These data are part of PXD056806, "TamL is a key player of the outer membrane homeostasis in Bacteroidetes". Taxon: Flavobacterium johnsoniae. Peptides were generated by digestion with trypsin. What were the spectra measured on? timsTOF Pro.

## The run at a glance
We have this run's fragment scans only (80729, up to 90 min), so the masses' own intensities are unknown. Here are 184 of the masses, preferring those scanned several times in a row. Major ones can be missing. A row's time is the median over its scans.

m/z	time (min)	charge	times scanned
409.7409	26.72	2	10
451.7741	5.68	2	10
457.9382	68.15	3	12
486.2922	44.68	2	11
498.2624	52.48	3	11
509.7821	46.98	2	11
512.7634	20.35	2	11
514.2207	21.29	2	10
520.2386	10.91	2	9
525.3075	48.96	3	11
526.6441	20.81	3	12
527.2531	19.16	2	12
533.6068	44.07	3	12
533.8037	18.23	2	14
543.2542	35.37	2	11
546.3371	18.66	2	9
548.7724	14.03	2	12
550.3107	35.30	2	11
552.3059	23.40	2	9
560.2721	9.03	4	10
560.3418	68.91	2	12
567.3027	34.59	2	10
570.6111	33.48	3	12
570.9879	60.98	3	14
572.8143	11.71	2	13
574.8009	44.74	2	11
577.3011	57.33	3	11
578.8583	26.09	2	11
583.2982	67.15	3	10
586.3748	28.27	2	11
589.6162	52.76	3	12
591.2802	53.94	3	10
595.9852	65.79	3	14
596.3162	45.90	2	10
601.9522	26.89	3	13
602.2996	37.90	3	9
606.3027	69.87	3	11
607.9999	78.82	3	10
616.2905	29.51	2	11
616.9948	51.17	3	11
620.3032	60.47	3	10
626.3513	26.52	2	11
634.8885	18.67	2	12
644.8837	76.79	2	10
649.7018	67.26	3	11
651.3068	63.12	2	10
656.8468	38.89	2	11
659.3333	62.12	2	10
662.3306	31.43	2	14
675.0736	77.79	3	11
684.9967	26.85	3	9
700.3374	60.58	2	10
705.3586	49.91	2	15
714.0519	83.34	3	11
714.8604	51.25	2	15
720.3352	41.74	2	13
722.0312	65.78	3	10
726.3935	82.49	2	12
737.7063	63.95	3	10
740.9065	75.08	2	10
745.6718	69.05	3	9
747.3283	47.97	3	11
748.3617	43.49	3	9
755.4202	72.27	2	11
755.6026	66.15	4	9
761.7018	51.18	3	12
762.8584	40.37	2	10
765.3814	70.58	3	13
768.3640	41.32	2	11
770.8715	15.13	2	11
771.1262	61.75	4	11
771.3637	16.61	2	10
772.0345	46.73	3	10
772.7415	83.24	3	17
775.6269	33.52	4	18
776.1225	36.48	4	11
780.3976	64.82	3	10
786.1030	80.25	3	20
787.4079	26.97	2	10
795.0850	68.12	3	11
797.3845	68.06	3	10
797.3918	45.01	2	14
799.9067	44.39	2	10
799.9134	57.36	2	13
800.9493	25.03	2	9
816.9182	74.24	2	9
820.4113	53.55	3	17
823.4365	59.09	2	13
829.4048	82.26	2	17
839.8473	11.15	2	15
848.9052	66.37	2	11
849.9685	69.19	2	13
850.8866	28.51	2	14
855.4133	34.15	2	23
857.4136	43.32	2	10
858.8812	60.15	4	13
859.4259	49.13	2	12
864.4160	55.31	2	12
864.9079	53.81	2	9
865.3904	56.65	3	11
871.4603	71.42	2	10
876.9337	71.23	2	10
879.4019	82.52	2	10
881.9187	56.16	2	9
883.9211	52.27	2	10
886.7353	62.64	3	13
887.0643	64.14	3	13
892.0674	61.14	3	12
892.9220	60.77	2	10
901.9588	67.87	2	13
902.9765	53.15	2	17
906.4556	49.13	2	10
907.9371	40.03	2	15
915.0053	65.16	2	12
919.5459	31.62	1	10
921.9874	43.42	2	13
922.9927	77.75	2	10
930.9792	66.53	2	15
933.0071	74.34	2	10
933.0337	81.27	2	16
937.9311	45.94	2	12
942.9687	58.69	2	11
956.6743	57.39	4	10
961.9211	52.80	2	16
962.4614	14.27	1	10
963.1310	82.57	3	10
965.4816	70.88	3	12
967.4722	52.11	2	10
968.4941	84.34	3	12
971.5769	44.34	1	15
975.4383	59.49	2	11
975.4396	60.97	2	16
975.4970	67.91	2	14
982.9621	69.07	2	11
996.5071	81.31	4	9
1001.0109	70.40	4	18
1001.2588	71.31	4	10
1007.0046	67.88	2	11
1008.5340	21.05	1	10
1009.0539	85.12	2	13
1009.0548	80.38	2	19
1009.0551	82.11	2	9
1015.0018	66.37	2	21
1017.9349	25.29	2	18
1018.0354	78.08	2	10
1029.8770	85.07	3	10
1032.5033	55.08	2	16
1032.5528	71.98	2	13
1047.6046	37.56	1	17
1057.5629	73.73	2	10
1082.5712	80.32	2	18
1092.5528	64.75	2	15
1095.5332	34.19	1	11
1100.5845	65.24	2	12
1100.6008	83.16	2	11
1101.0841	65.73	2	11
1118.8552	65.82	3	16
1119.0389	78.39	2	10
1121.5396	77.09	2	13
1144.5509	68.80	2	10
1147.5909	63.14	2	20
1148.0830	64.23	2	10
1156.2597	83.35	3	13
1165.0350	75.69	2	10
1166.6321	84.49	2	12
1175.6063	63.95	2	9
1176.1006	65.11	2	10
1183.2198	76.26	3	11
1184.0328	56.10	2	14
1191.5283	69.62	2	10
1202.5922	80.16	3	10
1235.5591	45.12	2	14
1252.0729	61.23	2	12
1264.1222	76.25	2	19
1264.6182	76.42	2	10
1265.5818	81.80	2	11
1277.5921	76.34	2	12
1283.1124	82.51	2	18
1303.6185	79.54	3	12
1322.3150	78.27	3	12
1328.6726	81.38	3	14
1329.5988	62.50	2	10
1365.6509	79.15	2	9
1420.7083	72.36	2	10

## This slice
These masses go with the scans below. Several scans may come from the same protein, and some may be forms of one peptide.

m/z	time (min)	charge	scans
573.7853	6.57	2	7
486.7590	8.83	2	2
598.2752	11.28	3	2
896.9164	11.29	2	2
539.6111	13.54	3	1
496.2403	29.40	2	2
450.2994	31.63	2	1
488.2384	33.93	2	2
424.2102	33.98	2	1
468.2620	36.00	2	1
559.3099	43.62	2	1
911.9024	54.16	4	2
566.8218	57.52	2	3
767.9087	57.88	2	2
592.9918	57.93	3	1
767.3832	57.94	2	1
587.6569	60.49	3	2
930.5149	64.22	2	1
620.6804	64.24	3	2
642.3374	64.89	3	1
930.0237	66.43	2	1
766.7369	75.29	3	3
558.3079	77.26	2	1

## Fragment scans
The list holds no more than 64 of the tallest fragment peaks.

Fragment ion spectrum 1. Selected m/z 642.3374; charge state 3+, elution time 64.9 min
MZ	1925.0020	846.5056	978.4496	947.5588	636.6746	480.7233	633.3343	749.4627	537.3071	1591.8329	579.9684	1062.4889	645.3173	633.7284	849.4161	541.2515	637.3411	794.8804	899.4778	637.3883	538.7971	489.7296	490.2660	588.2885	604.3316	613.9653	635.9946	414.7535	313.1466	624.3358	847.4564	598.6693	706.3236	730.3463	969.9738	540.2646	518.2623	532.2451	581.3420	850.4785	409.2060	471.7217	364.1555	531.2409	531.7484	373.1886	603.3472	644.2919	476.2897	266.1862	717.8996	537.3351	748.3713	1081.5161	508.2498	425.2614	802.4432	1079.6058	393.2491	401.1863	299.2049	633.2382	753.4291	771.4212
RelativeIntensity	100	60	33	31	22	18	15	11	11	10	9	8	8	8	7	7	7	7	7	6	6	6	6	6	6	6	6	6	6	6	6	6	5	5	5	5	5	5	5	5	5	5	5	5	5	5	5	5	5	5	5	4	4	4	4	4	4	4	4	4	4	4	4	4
Interpreted peaks:
mz,ion
409.2060,y3
537.3071,y4
749.4627,y6
846.5056,y7
947.5588,y8
538.7971,y9^2+
633.3343,b5
748.3713,b6
849.4161,b7
978.4496,b8
489.7296,b8^2+
645.3173,b11^2+
414.7535,y7-18^2+
401.1863,b3-18
730.3463,b6-18
480.7233,b8-18^2+
1062.4889,b9-17
531.2409,b9-18^2+
531.7484,b9-17^2+
636.6746,p-17^3+
1925.0020,p
490.2660,internal VKFD
532.2451,b9-17^2+ isotope
First choice: DRFTLDTETPLVKFDK [99%]
From: Hypothetical lipoprotein (Fjoh_0663, A5FM71)

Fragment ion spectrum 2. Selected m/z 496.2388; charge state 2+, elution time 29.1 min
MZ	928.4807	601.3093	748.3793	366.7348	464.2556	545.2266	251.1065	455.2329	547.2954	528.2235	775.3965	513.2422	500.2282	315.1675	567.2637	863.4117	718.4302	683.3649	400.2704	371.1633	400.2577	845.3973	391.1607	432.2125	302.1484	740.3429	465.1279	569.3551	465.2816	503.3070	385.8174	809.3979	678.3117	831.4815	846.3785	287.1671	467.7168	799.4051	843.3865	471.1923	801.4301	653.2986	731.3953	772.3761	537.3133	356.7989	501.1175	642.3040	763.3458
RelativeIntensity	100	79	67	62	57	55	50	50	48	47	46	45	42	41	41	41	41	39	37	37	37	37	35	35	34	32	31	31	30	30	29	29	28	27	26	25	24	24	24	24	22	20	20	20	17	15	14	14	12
Interpreted peaks:
mz,ion
464.2556,y4
601.3093,y5
748.3793,y6
863.4117,y7
432.2125,y7^2+
391.1607,b4
528.2235,b5
400.2577,y4-64
537.3133,y5-64
845.3973,y7-18
846.3785,y7-17
500.2282,a5
First choice: GADFHLGM[Oxidation]K [99%]
From: OmpA/MotB domain protein (Fjoh_2321, A5FHI0)

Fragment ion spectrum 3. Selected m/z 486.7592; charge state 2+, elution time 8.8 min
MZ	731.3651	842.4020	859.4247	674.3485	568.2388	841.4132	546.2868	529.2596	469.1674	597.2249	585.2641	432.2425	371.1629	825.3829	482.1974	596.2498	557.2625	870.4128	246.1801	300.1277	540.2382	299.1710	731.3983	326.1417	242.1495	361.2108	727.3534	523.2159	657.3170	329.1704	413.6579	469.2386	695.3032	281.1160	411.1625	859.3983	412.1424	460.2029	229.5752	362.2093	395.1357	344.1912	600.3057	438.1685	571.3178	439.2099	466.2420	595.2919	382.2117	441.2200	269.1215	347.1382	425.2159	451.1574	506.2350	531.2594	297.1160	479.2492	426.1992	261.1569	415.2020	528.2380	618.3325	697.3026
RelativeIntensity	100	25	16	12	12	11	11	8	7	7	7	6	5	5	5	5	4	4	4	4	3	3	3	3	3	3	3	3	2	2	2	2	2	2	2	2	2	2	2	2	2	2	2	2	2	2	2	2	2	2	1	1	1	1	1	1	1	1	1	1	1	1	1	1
Interpreted peaks:
mz,ion
246.1801,y2
361.2108,y3
432.2425,y4
546.2868,y5
674.3485,y7
731.3651,y8
859.4247,y9
242.1495,b2
299.1710,b3
529.2596,y5-17
657.3170,y7-17
841.4132,y9-18
842.4020,y9-17
300.1277,internal GGAN
First choice: LQGGANADVK [99%]
From: OmpA/MotB domain protein (Fjoh_2321, A5FHI0)

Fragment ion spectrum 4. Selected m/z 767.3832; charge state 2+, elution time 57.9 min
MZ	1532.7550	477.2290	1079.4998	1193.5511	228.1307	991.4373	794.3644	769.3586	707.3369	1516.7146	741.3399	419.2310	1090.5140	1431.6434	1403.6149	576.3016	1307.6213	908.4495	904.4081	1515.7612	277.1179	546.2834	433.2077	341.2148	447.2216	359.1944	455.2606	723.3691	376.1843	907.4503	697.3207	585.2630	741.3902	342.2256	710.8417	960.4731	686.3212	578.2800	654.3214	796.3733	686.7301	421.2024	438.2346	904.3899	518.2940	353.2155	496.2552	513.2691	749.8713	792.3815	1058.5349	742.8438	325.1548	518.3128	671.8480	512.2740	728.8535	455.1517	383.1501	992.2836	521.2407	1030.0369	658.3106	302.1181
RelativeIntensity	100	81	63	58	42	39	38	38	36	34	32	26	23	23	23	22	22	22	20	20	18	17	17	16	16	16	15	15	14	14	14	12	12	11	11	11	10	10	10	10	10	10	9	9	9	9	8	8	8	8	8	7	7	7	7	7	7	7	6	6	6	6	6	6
Interpreted peaks:
mz,ion
477.2290,y4
576.3016,y5
707.3369,y6
794.3644,y7
907.4503,y8
1079.4998,y10
1193.5511,y11
710.8417,y13^2+
228.1307,b2
341.2148,b3
455.2606,b4
512.2740,b5
438.2346,b4-17
723.3691,b7-17
First choice: LNLNGDISMVSENK [99%]
From: OmpA/MotB domain protein (Fjoh_2321, A5FHI0)

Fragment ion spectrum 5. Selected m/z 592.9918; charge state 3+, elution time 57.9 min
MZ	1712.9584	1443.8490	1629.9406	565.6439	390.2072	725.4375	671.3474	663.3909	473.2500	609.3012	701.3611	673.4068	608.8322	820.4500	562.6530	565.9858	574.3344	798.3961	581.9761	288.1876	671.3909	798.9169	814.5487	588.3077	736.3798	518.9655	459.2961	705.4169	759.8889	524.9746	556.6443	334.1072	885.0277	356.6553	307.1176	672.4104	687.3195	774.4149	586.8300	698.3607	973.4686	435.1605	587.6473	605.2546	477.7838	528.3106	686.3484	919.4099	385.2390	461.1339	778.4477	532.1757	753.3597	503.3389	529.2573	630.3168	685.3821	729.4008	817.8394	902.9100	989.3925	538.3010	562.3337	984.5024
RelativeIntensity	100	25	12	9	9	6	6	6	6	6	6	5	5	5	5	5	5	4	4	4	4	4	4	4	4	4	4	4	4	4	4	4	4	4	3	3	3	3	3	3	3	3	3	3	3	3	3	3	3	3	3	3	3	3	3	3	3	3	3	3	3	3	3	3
Interpreted peaks:
mz,ion
814.5487,y7
1443.8490,y13
524.9746,y14^3+
1629.9406,y15
334.1072,b3
435.1605,b4
663.3909,y12-17^2+
778.4477,y14-17^2+
First choice: M[Oxidation]GETSGRLDAIKEILK [90%]
From: OmpA/MotB domain protein (Fjoh_2321, A5FHI0)

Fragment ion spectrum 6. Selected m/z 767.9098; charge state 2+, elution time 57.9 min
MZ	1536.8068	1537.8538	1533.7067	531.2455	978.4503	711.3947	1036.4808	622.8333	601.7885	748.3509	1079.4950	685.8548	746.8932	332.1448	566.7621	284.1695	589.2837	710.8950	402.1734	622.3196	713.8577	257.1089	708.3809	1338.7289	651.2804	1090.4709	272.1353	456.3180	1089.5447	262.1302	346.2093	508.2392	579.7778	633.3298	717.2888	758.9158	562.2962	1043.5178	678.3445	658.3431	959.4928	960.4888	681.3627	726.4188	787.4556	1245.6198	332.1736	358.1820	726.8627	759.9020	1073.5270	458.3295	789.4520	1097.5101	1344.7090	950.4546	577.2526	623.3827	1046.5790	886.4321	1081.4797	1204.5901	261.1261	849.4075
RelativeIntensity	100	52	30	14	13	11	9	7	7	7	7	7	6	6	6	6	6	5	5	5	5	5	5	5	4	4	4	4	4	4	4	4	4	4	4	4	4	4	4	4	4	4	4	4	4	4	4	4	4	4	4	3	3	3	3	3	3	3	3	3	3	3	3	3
Against scan 1, this peptide measures about 390.19 Da lighter. The peaks in common include that scan's b5, b7 and b8. Shifted by that mass: scan 1's y7 to 456.3180 (y4 here).
Interpreted peaks:
mz,ion
456.3180,y4
787.4556,y7
272.1353,b2
633.3298,b5
748.3509,b6
849.4075,b7
978.4503,b8
1079.4950,b9
402.1734,b3-17
531.2455,b9-18^2+
579.7778,b10-18^2+
685.8548,b12-18^2+
950.4546,a8
First choice: DRFTLDTETPLVK [99%]
From: Hypothetical lipoprotein (Fjoh_0663, A5FM71)

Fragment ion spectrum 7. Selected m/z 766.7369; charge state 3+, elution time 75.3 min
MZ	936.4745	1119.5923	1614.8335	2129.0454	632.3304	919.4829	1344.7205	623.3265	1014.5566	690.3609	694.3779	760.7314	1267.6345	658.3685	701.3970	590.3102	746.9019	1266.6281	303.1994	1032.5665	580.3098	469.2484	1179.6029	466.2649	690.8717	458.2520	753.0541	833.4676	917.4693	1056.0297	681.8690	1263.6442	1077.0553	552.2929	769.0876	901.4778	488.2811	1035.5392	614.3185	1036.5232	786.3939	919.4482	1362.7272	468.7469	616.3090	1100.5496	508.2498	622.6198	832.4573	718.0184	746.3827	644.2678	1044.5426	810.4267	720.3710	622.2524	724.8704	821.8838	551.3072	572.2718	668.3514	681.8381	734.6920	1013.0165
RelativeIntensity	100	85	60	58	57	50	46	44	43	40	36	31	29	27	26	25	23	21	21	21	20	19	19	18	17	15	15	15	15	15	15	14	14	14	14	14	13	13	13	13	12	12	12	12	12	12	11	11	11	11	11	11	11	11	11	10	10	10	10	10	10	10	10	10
Interpreted peaks:
mz,ion
303.1994,y3
466.2649,y4
694.3779,y6
936.4745,y8
468.7469,y8^2+
1035.5392,y9
1179.6029,y11
590.3102,y11^2+
1266.6281,y12
690.3609,y13^2+
458.2520,b4
832.4573,b7
919.4829,b8
1032.5665,b9
1119.5923,b10
1263.6442,b12
632.3304,b12^2+
1362.7272,b13
681.8690,b13^2+
919.4482,y8-17
681.8381,y13-17^2+
724.8704,y14-18^2+
1077.0553,y20-17^2+
668.3514,b6-17
901.4778,b8-18
1014.5566,b9-18
551.3072,b10-18^2+
580.3098,b11-17^2+
623.3265,b12-18^2+
1344.7205,b13-18
760.7314,p-18^3+
488.2811,internal INLF
1267.6345,y12 isotope
First choice: KTDINLFSISGSVQNDLYGVK [99%]
From: OmpA/MotB domain protein (Fjoh_2321, A5FHI0)

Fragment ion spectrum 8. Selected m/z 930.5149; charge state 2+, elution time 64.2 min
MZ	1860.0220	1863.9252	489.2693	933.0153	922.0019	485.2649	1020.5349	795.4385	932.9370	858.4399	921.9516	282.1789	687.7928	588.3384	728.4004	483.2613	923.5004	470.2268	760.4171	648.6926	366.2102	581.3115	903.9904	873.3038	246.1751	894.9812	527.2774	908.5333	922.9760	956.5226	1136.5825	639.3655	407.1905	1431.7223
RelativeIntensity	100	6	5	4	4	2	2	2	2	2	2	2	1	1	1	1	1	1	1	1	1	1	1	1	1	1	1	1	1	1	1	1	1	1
Interpreted peaks:
mz,ion
489.2693,y4
588.3384,y5
1020.5349,y9
485.2649,b5
581.3115,b6-18
922.0019,p-17^2+
1860.0220,p
First choice: SIANVNKLN[Deamidated]GFLVDQVK [65%]
From: OmpA/MotB domain protein (Fjoh_2321, A5FHI0), if the peptide is right

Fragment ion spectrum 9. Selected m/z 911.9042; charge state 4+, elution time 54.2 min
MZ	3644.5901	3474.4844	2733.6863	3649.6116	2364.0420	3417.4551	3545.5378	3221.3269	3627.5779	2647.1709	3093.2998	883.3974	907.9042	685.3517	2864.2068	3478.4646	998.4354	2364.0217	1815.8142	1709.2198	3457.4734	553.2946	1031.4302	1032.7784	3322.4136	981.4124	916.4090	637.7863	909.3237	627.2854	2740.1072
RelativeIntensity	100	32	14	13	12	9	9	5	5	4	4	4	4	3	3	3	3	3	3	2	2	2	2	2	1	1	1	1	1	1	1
Interpreted peaks:
mz,ion
685.3517,y7
916.4090,y9
1031.4302,y10
637.7863,y12^2+
2364.0217,y22
2647.1709,y24
2864.2068,y26
3221.3269,y29
3417.4551,y31
1709.2198,y31^2+
3474.4844,y32
3545.5378,y33
553.2946,b6
998.4354,b10
3457.4734,y32-17
981.4124,b10-17
3644.5901,p
First choice: VAGPVENNGC[Carbamidomethyl]PWPDTDKDGVFDKDDAC[Carbamidomethyl]PDTAGPK [90%]
From: OmpA/MotB domain protein (Fjoh_2321, A5FHI0)

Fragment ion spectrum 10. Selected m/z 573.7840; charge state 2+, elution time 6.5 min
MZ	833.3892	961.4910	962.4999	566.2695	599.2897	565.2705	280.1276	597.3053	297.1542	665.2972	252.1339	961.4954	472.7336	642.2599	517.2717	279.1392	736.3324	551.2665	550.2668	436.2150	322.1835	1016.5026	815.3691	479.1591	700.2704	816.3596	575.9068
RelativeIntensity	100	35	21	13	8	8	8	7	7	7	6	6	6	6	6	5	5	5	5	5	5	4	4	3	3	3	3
Interpreted peaks:
mz,ion
322.1835,y2
550.2668,y4
665.2972,y5
736.3324,y6
833.3892,y7
961.4910,y8
597.3053,b6
815.3691,y7-18
816.3596,y7-17
472.7336,y8-17^2+
297.1542,b3-17
565.2705,p-17^2+
962.4999,y8 isotope
First choice: NAKPADNNFR [99%]
From: OmpA/MotB domain protein (Fjoh_2321, A5FHI0)

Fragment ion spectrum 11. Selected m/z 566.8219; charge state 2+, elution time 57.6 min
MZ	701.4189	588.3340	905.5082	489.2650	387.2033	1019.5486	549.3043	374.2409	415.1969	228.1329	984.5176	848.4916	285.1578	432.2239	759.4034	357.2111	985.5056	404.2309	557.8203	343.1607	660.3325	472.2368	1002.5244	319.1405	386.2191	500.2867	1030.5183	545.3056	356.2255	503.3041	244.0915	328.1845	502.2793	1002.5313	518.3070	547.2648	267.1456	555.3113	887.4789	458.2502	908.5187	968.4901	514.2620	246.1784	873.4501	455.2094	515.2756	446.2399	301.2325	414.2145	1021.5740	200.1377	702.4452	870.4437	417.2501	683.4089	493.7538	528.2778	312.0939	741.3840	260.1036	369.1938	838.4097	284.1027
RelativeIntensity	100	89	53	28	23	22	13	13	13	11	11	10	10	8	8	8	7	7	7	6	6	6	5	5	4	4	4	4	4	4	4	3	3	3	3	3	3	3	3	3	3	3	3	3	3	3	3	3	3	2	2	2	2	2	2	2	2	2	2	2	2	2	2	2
Interpreted peaks:
mz,ion
246.1784,y2
374.2409,y3
489.2650,y4
588.3340,y5
701.4189,y6
848.4916,y7
905.5082,y8
1019.5486,y9
228.1329,b2
285.1578,b3
432.2239,b4
545.3056,b5
759.4034,b7
887.4789,b8
357.2111,y3-17
472.2368,y4-17
683.4089,y6-18
1002.5244,y9-17
267.1456,b3-18
414.2145,b4-18
415.1969,b4-17
528.2778,b5-17
741.3840,b7-18
870.4437,b8-17
200.1377,a2
404.2309,a4
557.8203,p-18^2+
244.0915,internal DQ
319.1405,internal NGF
328.1845,internal LVD
343.1607,internal VDQ
417.2501,internal GFLV
First choice: LNGFLVDQVK [50%]; else INGFLVDQVK [50%]
I/L variants: identical fragment masses.
From: OmpA/MotB domain protein (Fjoh_2321, A5FHI0)

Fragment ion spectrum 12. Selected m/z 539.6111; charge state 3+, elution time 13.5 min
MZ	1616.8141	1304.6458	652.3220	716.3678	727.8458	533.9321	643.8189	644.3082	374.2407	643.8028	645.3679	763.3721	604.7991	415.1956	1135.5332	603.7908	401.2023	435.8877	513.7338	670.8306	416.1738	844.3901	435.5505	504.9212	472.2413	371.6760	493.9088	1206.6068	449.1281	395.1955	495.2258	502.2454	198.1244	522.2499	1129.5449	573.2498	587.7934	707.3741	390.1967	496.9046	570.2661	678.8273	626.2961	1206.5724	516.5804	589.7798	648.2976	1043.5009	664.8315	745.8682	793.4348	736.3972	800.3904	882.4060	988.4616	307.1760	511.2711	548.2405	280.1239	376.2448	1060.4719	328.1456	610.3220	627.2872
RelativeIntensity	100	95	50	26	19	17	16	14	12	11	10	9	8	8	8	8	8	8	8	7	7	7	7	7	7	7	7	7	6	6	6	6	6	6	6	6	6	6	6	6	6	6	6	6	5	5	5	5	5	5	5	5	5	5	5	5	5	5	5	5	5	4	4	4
Interpreted peaks:
mz,ion
374.2407,y3
645.3679,y5
1135.5332,y9
1206.5724,y10
603.7908,y10^2+
652.3220,y11^2+
716.3678,y12^2+
678.8273,b12^2+
472.2413,y4-17
502.2454,y8-17^2+
643.8028,y11-17^2+
707.3741,y12-18^2+
533.9321,p-17^3+
644.3082,y11-17^2+ isotope
First choice: NAKPADNNFRDLNK [99%]
From: OmpA/MotB domain protein (Fjoh_2321, A5FHI0)

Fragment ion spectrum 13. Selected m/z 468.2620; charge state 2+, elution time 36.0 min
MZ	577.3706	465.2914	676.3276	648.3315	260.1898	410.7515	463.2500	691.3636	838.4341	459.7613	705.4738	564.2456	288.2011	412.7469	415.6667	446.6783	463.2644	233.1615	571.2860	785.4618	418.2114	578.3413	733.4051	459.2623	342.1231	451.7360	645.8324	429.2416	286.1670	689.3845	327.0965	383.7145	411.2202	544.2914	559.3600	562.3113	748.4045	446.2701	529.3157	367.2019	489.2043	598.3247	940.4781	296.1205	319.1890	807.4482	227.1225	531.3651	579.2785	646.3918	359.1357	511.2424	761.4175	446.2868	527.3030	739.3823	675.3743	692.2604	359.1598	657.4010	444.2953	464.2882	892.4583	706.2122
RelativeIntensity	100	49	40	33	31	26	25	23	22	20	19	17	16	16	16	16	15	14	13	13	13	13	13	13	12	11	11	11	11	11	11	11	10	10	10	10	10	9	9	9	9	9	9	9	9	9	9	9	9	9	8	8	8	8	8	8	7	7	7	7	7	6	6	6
Interpreted peaks:
mz,ion
464.2882,y4
577.3706,y5
705.4738,y6
410.7515,y7^2+
359.1598,b3
676.3276,b6
342.1231,b3-17
511.2424,b5-18
459.2623,p-18^2+
First choice: DDKIGFIK [98%]
From: Hypothetical lipoprotein (Fjoh_0663, A5FM71)

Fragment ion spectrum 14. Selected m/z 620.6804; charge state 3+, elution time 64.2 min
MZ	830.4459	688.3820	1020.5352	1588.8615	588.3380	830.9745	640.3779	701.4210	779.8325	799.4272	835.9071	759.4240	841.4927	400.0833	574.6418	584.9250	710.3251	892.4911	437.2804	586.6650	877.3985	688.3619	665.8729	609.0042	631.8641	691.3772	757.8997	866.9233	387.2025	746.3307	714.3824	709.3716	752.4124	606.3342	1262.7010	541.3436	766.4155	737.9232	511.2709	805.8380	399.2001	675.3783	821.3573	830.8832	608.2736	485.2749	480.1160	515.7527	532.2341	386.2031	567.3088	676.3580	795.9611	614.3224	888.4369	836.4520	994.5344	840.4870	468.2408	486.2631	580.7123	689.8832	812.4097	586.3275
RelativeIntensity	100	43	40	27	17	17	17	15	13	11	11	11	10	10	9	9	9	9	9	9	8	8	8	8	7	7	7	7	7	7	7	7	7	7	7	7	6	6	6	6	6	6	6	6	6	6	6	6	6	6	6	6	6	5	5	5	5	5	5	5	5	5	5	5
Interpreted peaks:
mz,ion
588.3380,y5
701.4210,y6
1020.5352,y9
567.3088,y10^2+
688.3820,y12^2+
737.9232,y13^2+
1588.8615,y14
830.4459,y15^2+
386.2031,b4
485.2749,b5
840.4870,b8
468.2408,b5-17
994.5344,b10-18
799.4272,b15-17^2+
399.2001,internal ANVN
First choice: SIANVNKLN[Deamidated]GFLVDQVK [95%]
From: OmpA/MotB domain protein (Fjoh_2321, A5FHI0)

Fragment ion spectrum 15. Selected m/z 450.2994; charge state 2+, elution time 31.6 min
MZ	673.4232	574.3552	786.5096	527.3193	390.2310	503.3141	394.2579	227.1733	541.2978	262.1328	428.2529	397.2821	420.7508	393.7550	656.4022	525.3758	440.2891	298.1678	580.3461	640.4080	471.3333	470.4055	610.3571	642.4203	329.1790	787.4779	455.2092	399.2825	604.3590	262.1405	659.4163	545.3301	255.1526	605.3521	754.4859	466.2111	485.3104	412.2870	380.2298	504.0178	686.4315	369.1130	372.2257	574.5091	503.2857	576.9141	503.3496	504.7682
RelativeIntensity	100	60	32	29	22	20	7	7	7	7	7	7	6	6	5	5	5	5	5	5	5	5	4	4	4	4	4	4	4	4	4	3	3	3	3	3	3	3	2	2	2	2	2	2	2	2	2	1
Interpreted peaks:
mz,ion
262.1405,y2
390.2310,y3
503.3141,y4
574.3552,y5
673.4232,y6
786.5096,y7
393.7550,y7^2+
227.1733,b2
397.2821,b4
372.2257,y3-18
485.3104,y4-18
656.4022,y6-17
428.2529,internal ALKD
First choice: LLVALKDK [99%]
From: Hypothetical lipoprotein (Fjoh_0663, A5FM71)

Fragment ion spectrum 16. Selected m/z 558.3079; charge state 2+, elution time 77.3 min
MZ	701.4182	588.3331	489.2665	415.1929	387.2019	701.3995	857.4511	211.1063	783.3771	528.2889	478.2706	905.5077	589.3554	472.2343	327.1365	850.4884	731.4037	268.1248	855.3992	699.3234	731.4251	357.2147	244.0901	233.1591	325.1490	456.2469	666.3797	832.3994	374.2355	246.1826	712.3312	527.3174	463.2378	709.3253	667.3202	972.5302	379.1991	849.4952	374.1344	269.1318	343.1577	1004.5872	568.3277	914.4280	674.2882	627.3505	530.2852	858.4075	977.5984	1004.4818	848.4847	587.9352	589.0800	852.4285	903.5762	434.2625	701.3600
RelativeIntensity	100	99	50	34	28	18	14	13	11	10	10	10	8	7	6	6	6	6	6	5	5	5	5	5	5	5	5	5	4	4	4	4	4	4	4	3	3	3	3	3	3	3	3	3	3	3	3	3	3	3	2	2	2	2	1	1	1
Interpreted peaks:
mz,ion
246.1826,y2
374.2355,y3
489.2665,y4
588.3331,y5
701.4182,y6
848.4847,y7
905.5077,y8
211.1063,b2
268.1248,b3
415.1929,b4
528.2889,b5
627.3505,b6
357.2147,y3-17
472.2343,y4-17
852.4285,b8-18
387.2019,a4
244.0901,internal DQ
343.1577,internal VDQ
456.2469,internal LVDQ
First choice: LN[Ammonia-loss]GFLVDQVK [35%]; else IN[Ammonia-loss]GFLVDQVK [35%]
I/L variants: identical fragment masses.
From: OmpA/MotB domain protein (Fjoh_2321, A5FHI0), if the peptide is right

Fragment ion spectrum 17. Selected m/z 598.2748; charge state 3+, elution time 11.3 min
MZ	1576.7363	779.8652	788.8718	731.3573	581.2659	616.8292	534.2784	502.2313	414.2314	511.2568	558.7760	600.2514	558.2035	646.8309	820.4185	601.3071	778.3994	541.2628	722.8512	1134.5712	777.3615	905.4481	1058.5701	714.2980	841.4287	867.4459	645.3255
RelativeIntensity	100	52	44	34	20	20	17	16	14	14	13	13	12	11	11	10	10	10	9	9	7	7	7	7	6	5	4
Interpreted peaks:
mz,ion
534.2784,y4
777.3615,y6
905.4481,y7
616.8292,y10^2+
645.3255,y11^2+
731.3573,y13^2+
1576.7363,y14
788.8718,y14^2+
502.2313,y8-17^2+
558.7760,y9-17^2+
722.8512,y13-17^2+
779.8652,y14-18^2+
First choice: DTDGDGVIDKQDAC[Carbamidomethyl]RK [90%]
From: OmpA/MotB domain protein (Fjoh_2321, A5FHI0)

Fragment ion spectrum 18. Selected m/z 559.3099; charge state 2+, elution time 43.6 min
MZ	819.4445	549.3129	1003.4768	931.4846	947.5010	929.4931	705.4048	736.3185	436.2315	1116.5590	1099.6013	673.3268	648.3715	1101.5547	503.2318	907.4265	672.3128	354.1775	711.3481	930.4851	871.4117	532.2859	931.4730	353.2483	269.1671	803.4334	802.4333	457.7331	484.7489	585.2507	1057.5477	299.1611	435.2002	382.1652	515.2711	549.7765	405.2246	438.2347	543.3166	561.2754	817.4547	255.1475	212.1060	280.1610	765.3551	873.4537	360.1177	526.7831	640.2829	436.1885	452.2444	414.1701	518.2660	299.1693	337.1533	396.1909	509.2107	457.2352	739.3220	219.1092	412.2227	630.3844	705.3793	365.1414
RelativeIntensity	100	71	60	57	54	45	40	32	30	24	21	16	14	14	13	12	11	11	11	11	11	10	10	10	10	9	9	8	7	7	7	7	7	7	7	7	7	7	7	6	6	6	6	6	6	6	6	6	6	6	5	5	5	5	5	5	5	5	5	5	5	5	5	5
Interpreted peaks:
mz,ion
436.2315,y3
549.3129,y4
648.3715,y5
705.4048,y6
819.4445,y7
947.5010,y8
299.1693,b3
532.2859,y4-17
802.4333,y7-17
930.4851,y8-17
515.2711,y9-17^2+
396.1909,b4-17
803.4334,y7-17 isotope
First choice: AVQNGVINFR [99%]
From: Hypothetical lipoprotein (Fjoh_0663, A5FM71)

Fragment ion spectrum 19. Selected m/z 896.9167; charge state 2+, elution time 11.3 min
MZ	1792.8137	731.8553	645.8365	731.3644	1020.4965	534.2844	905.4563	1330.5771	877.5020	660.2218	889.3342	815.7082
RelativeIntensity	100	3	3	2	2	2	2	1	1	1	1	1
Same neutral mass as scan 17, in a different charge state and at about the same time. The peaks in common include that scan's y4, y7 and y13^2+.
Interpreted peaks:
mz,ion
534.2844,y4
905.4563,y7
1020.4965,y8
731.3644,y13^2+
1330.5771,b13
1792.8137,p
First choice: DTDGDGVIDKQDAC[Carbamidomethyl]RK [90%]
From: OmpA/MotB domain protein (Fjoh_2321, A5FHI0)

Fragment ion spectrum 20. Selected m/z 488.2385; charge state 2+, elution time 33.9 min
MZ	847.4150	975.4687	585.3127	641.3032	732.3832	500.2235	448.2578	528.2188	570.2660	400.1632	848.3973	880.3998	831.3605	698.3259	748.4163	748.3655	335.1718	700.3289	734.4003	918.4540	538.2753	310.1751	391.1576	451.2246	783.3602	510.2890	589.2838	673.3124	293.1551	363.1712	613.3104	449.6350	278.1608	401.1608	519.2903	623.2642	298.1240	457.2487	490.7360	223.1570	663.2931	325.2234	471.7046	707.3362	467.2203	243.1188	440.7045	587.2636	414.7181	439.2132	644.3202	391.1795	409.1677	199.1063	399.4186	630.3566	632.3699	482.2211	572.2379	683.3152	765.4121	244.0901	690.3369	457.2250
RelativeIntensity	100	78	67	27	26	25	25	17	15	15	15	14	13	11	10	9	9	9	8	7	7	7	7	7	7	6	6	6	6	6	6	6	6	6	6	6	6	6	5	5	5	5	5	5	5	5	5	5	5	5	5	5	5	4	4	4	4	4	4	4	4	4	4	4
Relative to scan 2, this peptide measures about 16.00 Da lighter. Recurring here: that scan's b4 and b5. Moved by the same mass: scan 2's y4 to 448.2578, y5 to 585.3127, y6 to 732.3832, y7 to 847.4150.
Interpreted peaks:
mz,ion
335.1718,y3
448.2578,y4
585.3127,y5
732.3832,y6
847.4150,y7
918.4540,y8
244.0901,b3
391.1576,b4
528.2188,b5
641.3032,b6
698.3259,b7
500.2235,a5
613.3104,a6
975.4687,p
400.1632,internal DFH
439.2132,internal HLGM
First choice: GADFHLGMK [99%]
From: OmpA/MotB domain protein (Fjoh_2321, A5FHI0)

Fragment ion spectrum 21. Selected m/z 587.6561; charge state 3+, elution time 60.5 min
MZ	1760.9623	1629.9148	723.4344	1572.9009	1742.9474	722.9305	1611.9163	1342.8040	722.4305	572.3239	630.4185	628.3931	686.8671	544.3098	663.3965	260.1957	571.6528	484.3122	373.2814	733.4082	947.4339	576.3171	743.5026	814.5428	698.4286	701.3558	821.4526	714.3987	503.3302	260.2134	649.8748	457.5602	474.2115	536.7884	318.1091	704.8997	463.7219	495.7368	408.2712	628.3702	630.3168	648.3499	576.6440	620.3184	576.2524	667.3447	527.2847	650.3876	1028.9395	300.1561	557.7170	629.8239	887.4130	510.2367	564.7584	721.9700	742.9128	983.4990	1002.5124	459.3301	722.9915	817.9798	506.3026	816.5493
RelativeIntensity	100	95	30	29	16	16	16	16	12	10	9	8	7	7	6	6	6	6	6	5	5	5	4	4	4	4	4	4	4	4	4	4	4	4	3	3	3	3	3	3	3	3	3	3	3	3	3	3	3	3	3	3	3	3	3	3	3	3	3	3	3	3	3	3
Compared with scan 5, this peptide measures about 16.01 Da lighter. Shared peaks include scan 5's y7 and y15. Shifted by that mass: scan 5's b3 to 318.1091.
Interpreted peaks:
mz,ion
260.1957,y2
373.2814,y3
630.4185,y5
743.5026,y6
814.5428,y7
628.3931,y11^2+
1342.8040,y12
722.4305,y13^2+
1572.9009,y14
1629.9148,y15
318.1091,b3
947.4339,b9
474.2115,b9^2+
630.3168,b12^2+
484.3122,y4-18
663.3965,y12-17^2+
1611.9163,y15-18
1760.9623,p
300.1561,internal LDA
722.9305,y13^2+ isotope
First choice: MGETSGRLDAIKEILK [99%]
From: OmpA/MotB domain protein (Fjoh_2321, A5FHI0)

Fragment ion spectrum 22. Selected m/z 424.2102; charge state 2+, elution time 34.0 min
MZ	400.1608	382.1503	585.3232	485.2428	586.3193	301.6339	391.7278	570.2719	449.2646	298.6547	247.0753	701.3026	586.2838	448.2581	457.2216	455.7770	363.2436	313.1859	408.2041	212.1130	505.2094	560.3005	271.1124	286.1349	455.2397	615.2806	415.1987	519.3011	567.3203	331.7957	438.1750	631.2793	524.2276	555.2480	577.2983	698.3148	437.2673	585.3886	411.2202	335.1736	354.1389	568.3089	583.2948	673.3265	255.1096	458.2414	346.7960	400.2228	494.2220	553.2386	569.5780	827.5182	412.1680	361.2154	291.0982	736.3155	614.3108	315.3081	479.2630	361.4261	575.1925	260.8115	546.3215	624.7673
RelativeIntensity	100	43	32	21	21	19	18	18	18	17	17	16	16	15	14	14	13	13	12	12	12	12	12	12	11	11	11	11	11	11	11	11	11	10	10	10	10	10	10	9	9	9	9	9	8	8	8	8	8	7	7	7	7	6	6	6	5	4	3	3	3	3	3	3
Compared with scan 20, the neutral mass is about 128.06 Da lighter. Shared peaks include that scan's y3, y4 and y5. Moved by the same mass: scan 20's b5 to 400.1608 (b3 here), b7 to 570.2719 (b5 here).
Interpreted peaks:
mz,ion
335.1736,y3
448.2581,y4
585.3232,y5
400.1608,b3
570.2719,b5
701.3026,b6
382.1503,b3-18
415.1987,p-18^2+
455.2397,internal FHLG
First choice: DFHLGMK [95%]
From: OmpA/MotB domain protein (Fjoh_2321, A5FHI0)

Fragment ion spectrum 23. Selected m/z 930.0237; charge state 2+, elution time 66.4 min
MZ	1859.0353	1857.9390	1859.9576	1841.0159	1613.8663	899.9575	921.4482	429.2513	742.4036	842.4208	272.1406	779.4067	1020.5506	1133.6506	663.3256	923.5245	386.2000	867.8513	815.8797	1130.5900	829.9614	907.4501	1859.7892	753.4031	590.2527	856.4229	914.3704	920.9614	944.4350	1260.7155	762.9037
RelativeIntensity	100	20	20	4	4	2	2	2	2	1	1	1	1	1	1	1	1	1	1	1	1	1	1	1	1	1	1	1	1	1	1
Interpreted peaks:
mz,ion
1260.7155,y11
829.9614,y15^2+
386.2000,b4
1613.8663,b15
1859.0353,p
First choice: SIANVNKLNGFLVDQVK [90%]
From: OmpA/MotB domain protein (Fjoh_2321, A5FHI0)

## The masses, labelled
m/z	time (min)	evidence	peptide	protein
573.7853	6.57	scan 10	NAKPADNNFR	OmpA/MotB domain protein (A5FHI0)
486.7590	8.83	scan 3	LQGGANADVK	OmpA/MotB domain protein (A5FHI0)
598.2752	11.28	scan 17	DTDGDGVIDKQDAC[Carbamidomethyl]RK	OmpA/MotB domain protein (A5FHI0)
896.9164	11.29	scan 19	DTDGDGVIDKQDAC[Carbamidomethyl]RK	OmpA/MotB domain protein (A5FHI0)
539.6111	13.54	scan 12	NAKPADNNFRDLNK	OmpA/MotB domain protein (A5FHI0)
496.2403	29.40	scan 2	GADFHLGM[Oxidation]K	OmpA/MotB domain protein (A5FHI0)
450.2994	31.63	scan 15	LLVALKDK	Hypothetical lipoprotein (A5FM71)
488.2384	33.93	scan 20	GADFHLGMK	OmpA/MotB domain protein (A5FHI0)
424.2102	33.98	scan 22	DFHLGMK	OmpA/MotB domain protein (A5FHI0)
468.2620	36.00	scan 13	DDKIGFIK	Hypothetical lipoprotein (A5FM71)
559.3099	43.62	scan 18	AVQNGVINFR	Hypothetical lipoprotein (A5FM71)
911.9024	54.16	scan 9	VAGPVENNGC[Carbamidomethyl]PWPDTDKDGVFDKDDAC[Carbamidomethyl]PDTAGPK	OmpA/MotB domain protein (A5FHI0)
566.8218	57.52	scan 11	LNGFLVDQVK (I or L uncertain)	OmpA/MotB domain protein (A5FHI0)
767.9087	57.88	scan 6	DRFTLDTETPLVK	Hypothetical lipoprotein (A5FM71)
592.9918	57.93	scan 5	M[Oxidation]GETSGRLDAIKEILK	OmpA/MotB domain protein (A5FHI0)
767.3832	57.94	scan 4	LNLNGDISMVSENK	OmpA/MotB domain protein (A5FHI0)
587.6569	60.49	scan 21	MGETSGRLDAIKEILK	OmpA/MotB domain protein (A5FHI0)
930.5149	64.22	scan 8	SIANVNKLN[Deamidated]GFLVDQVK (uncertain)	OmpA/MotB domain protein (A5FHI0), if the peptide is right
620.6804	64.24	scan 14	SIANVNKLN[Deamidated]GFLVDQVK	OmpA/MotB domain protein (A5FHI0)
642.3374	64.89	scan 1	DRFTLDTETPLVKFDK	Hypothetical lipoprotein (A5FM71)
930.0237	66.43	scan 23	SIANVNKLNGFLVDQVK	OmpA/MotB domain protein (A5FHI0)
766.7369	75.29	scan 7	KTDINLFSISGSVQNDLYGVK	OmpA/MotB domain protein (A5FHI0)
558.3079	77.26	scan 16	LN[Ammonia-loss]GFLVDQVK (only a guess)	OmpA/MotB domain protein (A5FHI0), if the peptide is right

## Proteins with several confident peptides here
- Scans 1, 6, 13, 15 and 18: 5 peptides of Hypothetical lipoprotein (Fjoh_0663, A5FM71). These scans cover residues 203-210, 220-227 and 342-367 of its 562 residues.
- Scans 2, 3, 4, 5, 7, 9, 10, 11, 12, 14, 17, 19, 20, 21, 22 and 23: 12 peptides of OmpA/MotB domain protein (Fjoh_2321, A5FHI0). These scans cover residues 49-69, 123-139, 190-199, 269-282, 363-376, 440-448, 458-507 and 631-646 of its 727 residues. Scans 8 and 16 may belong here too.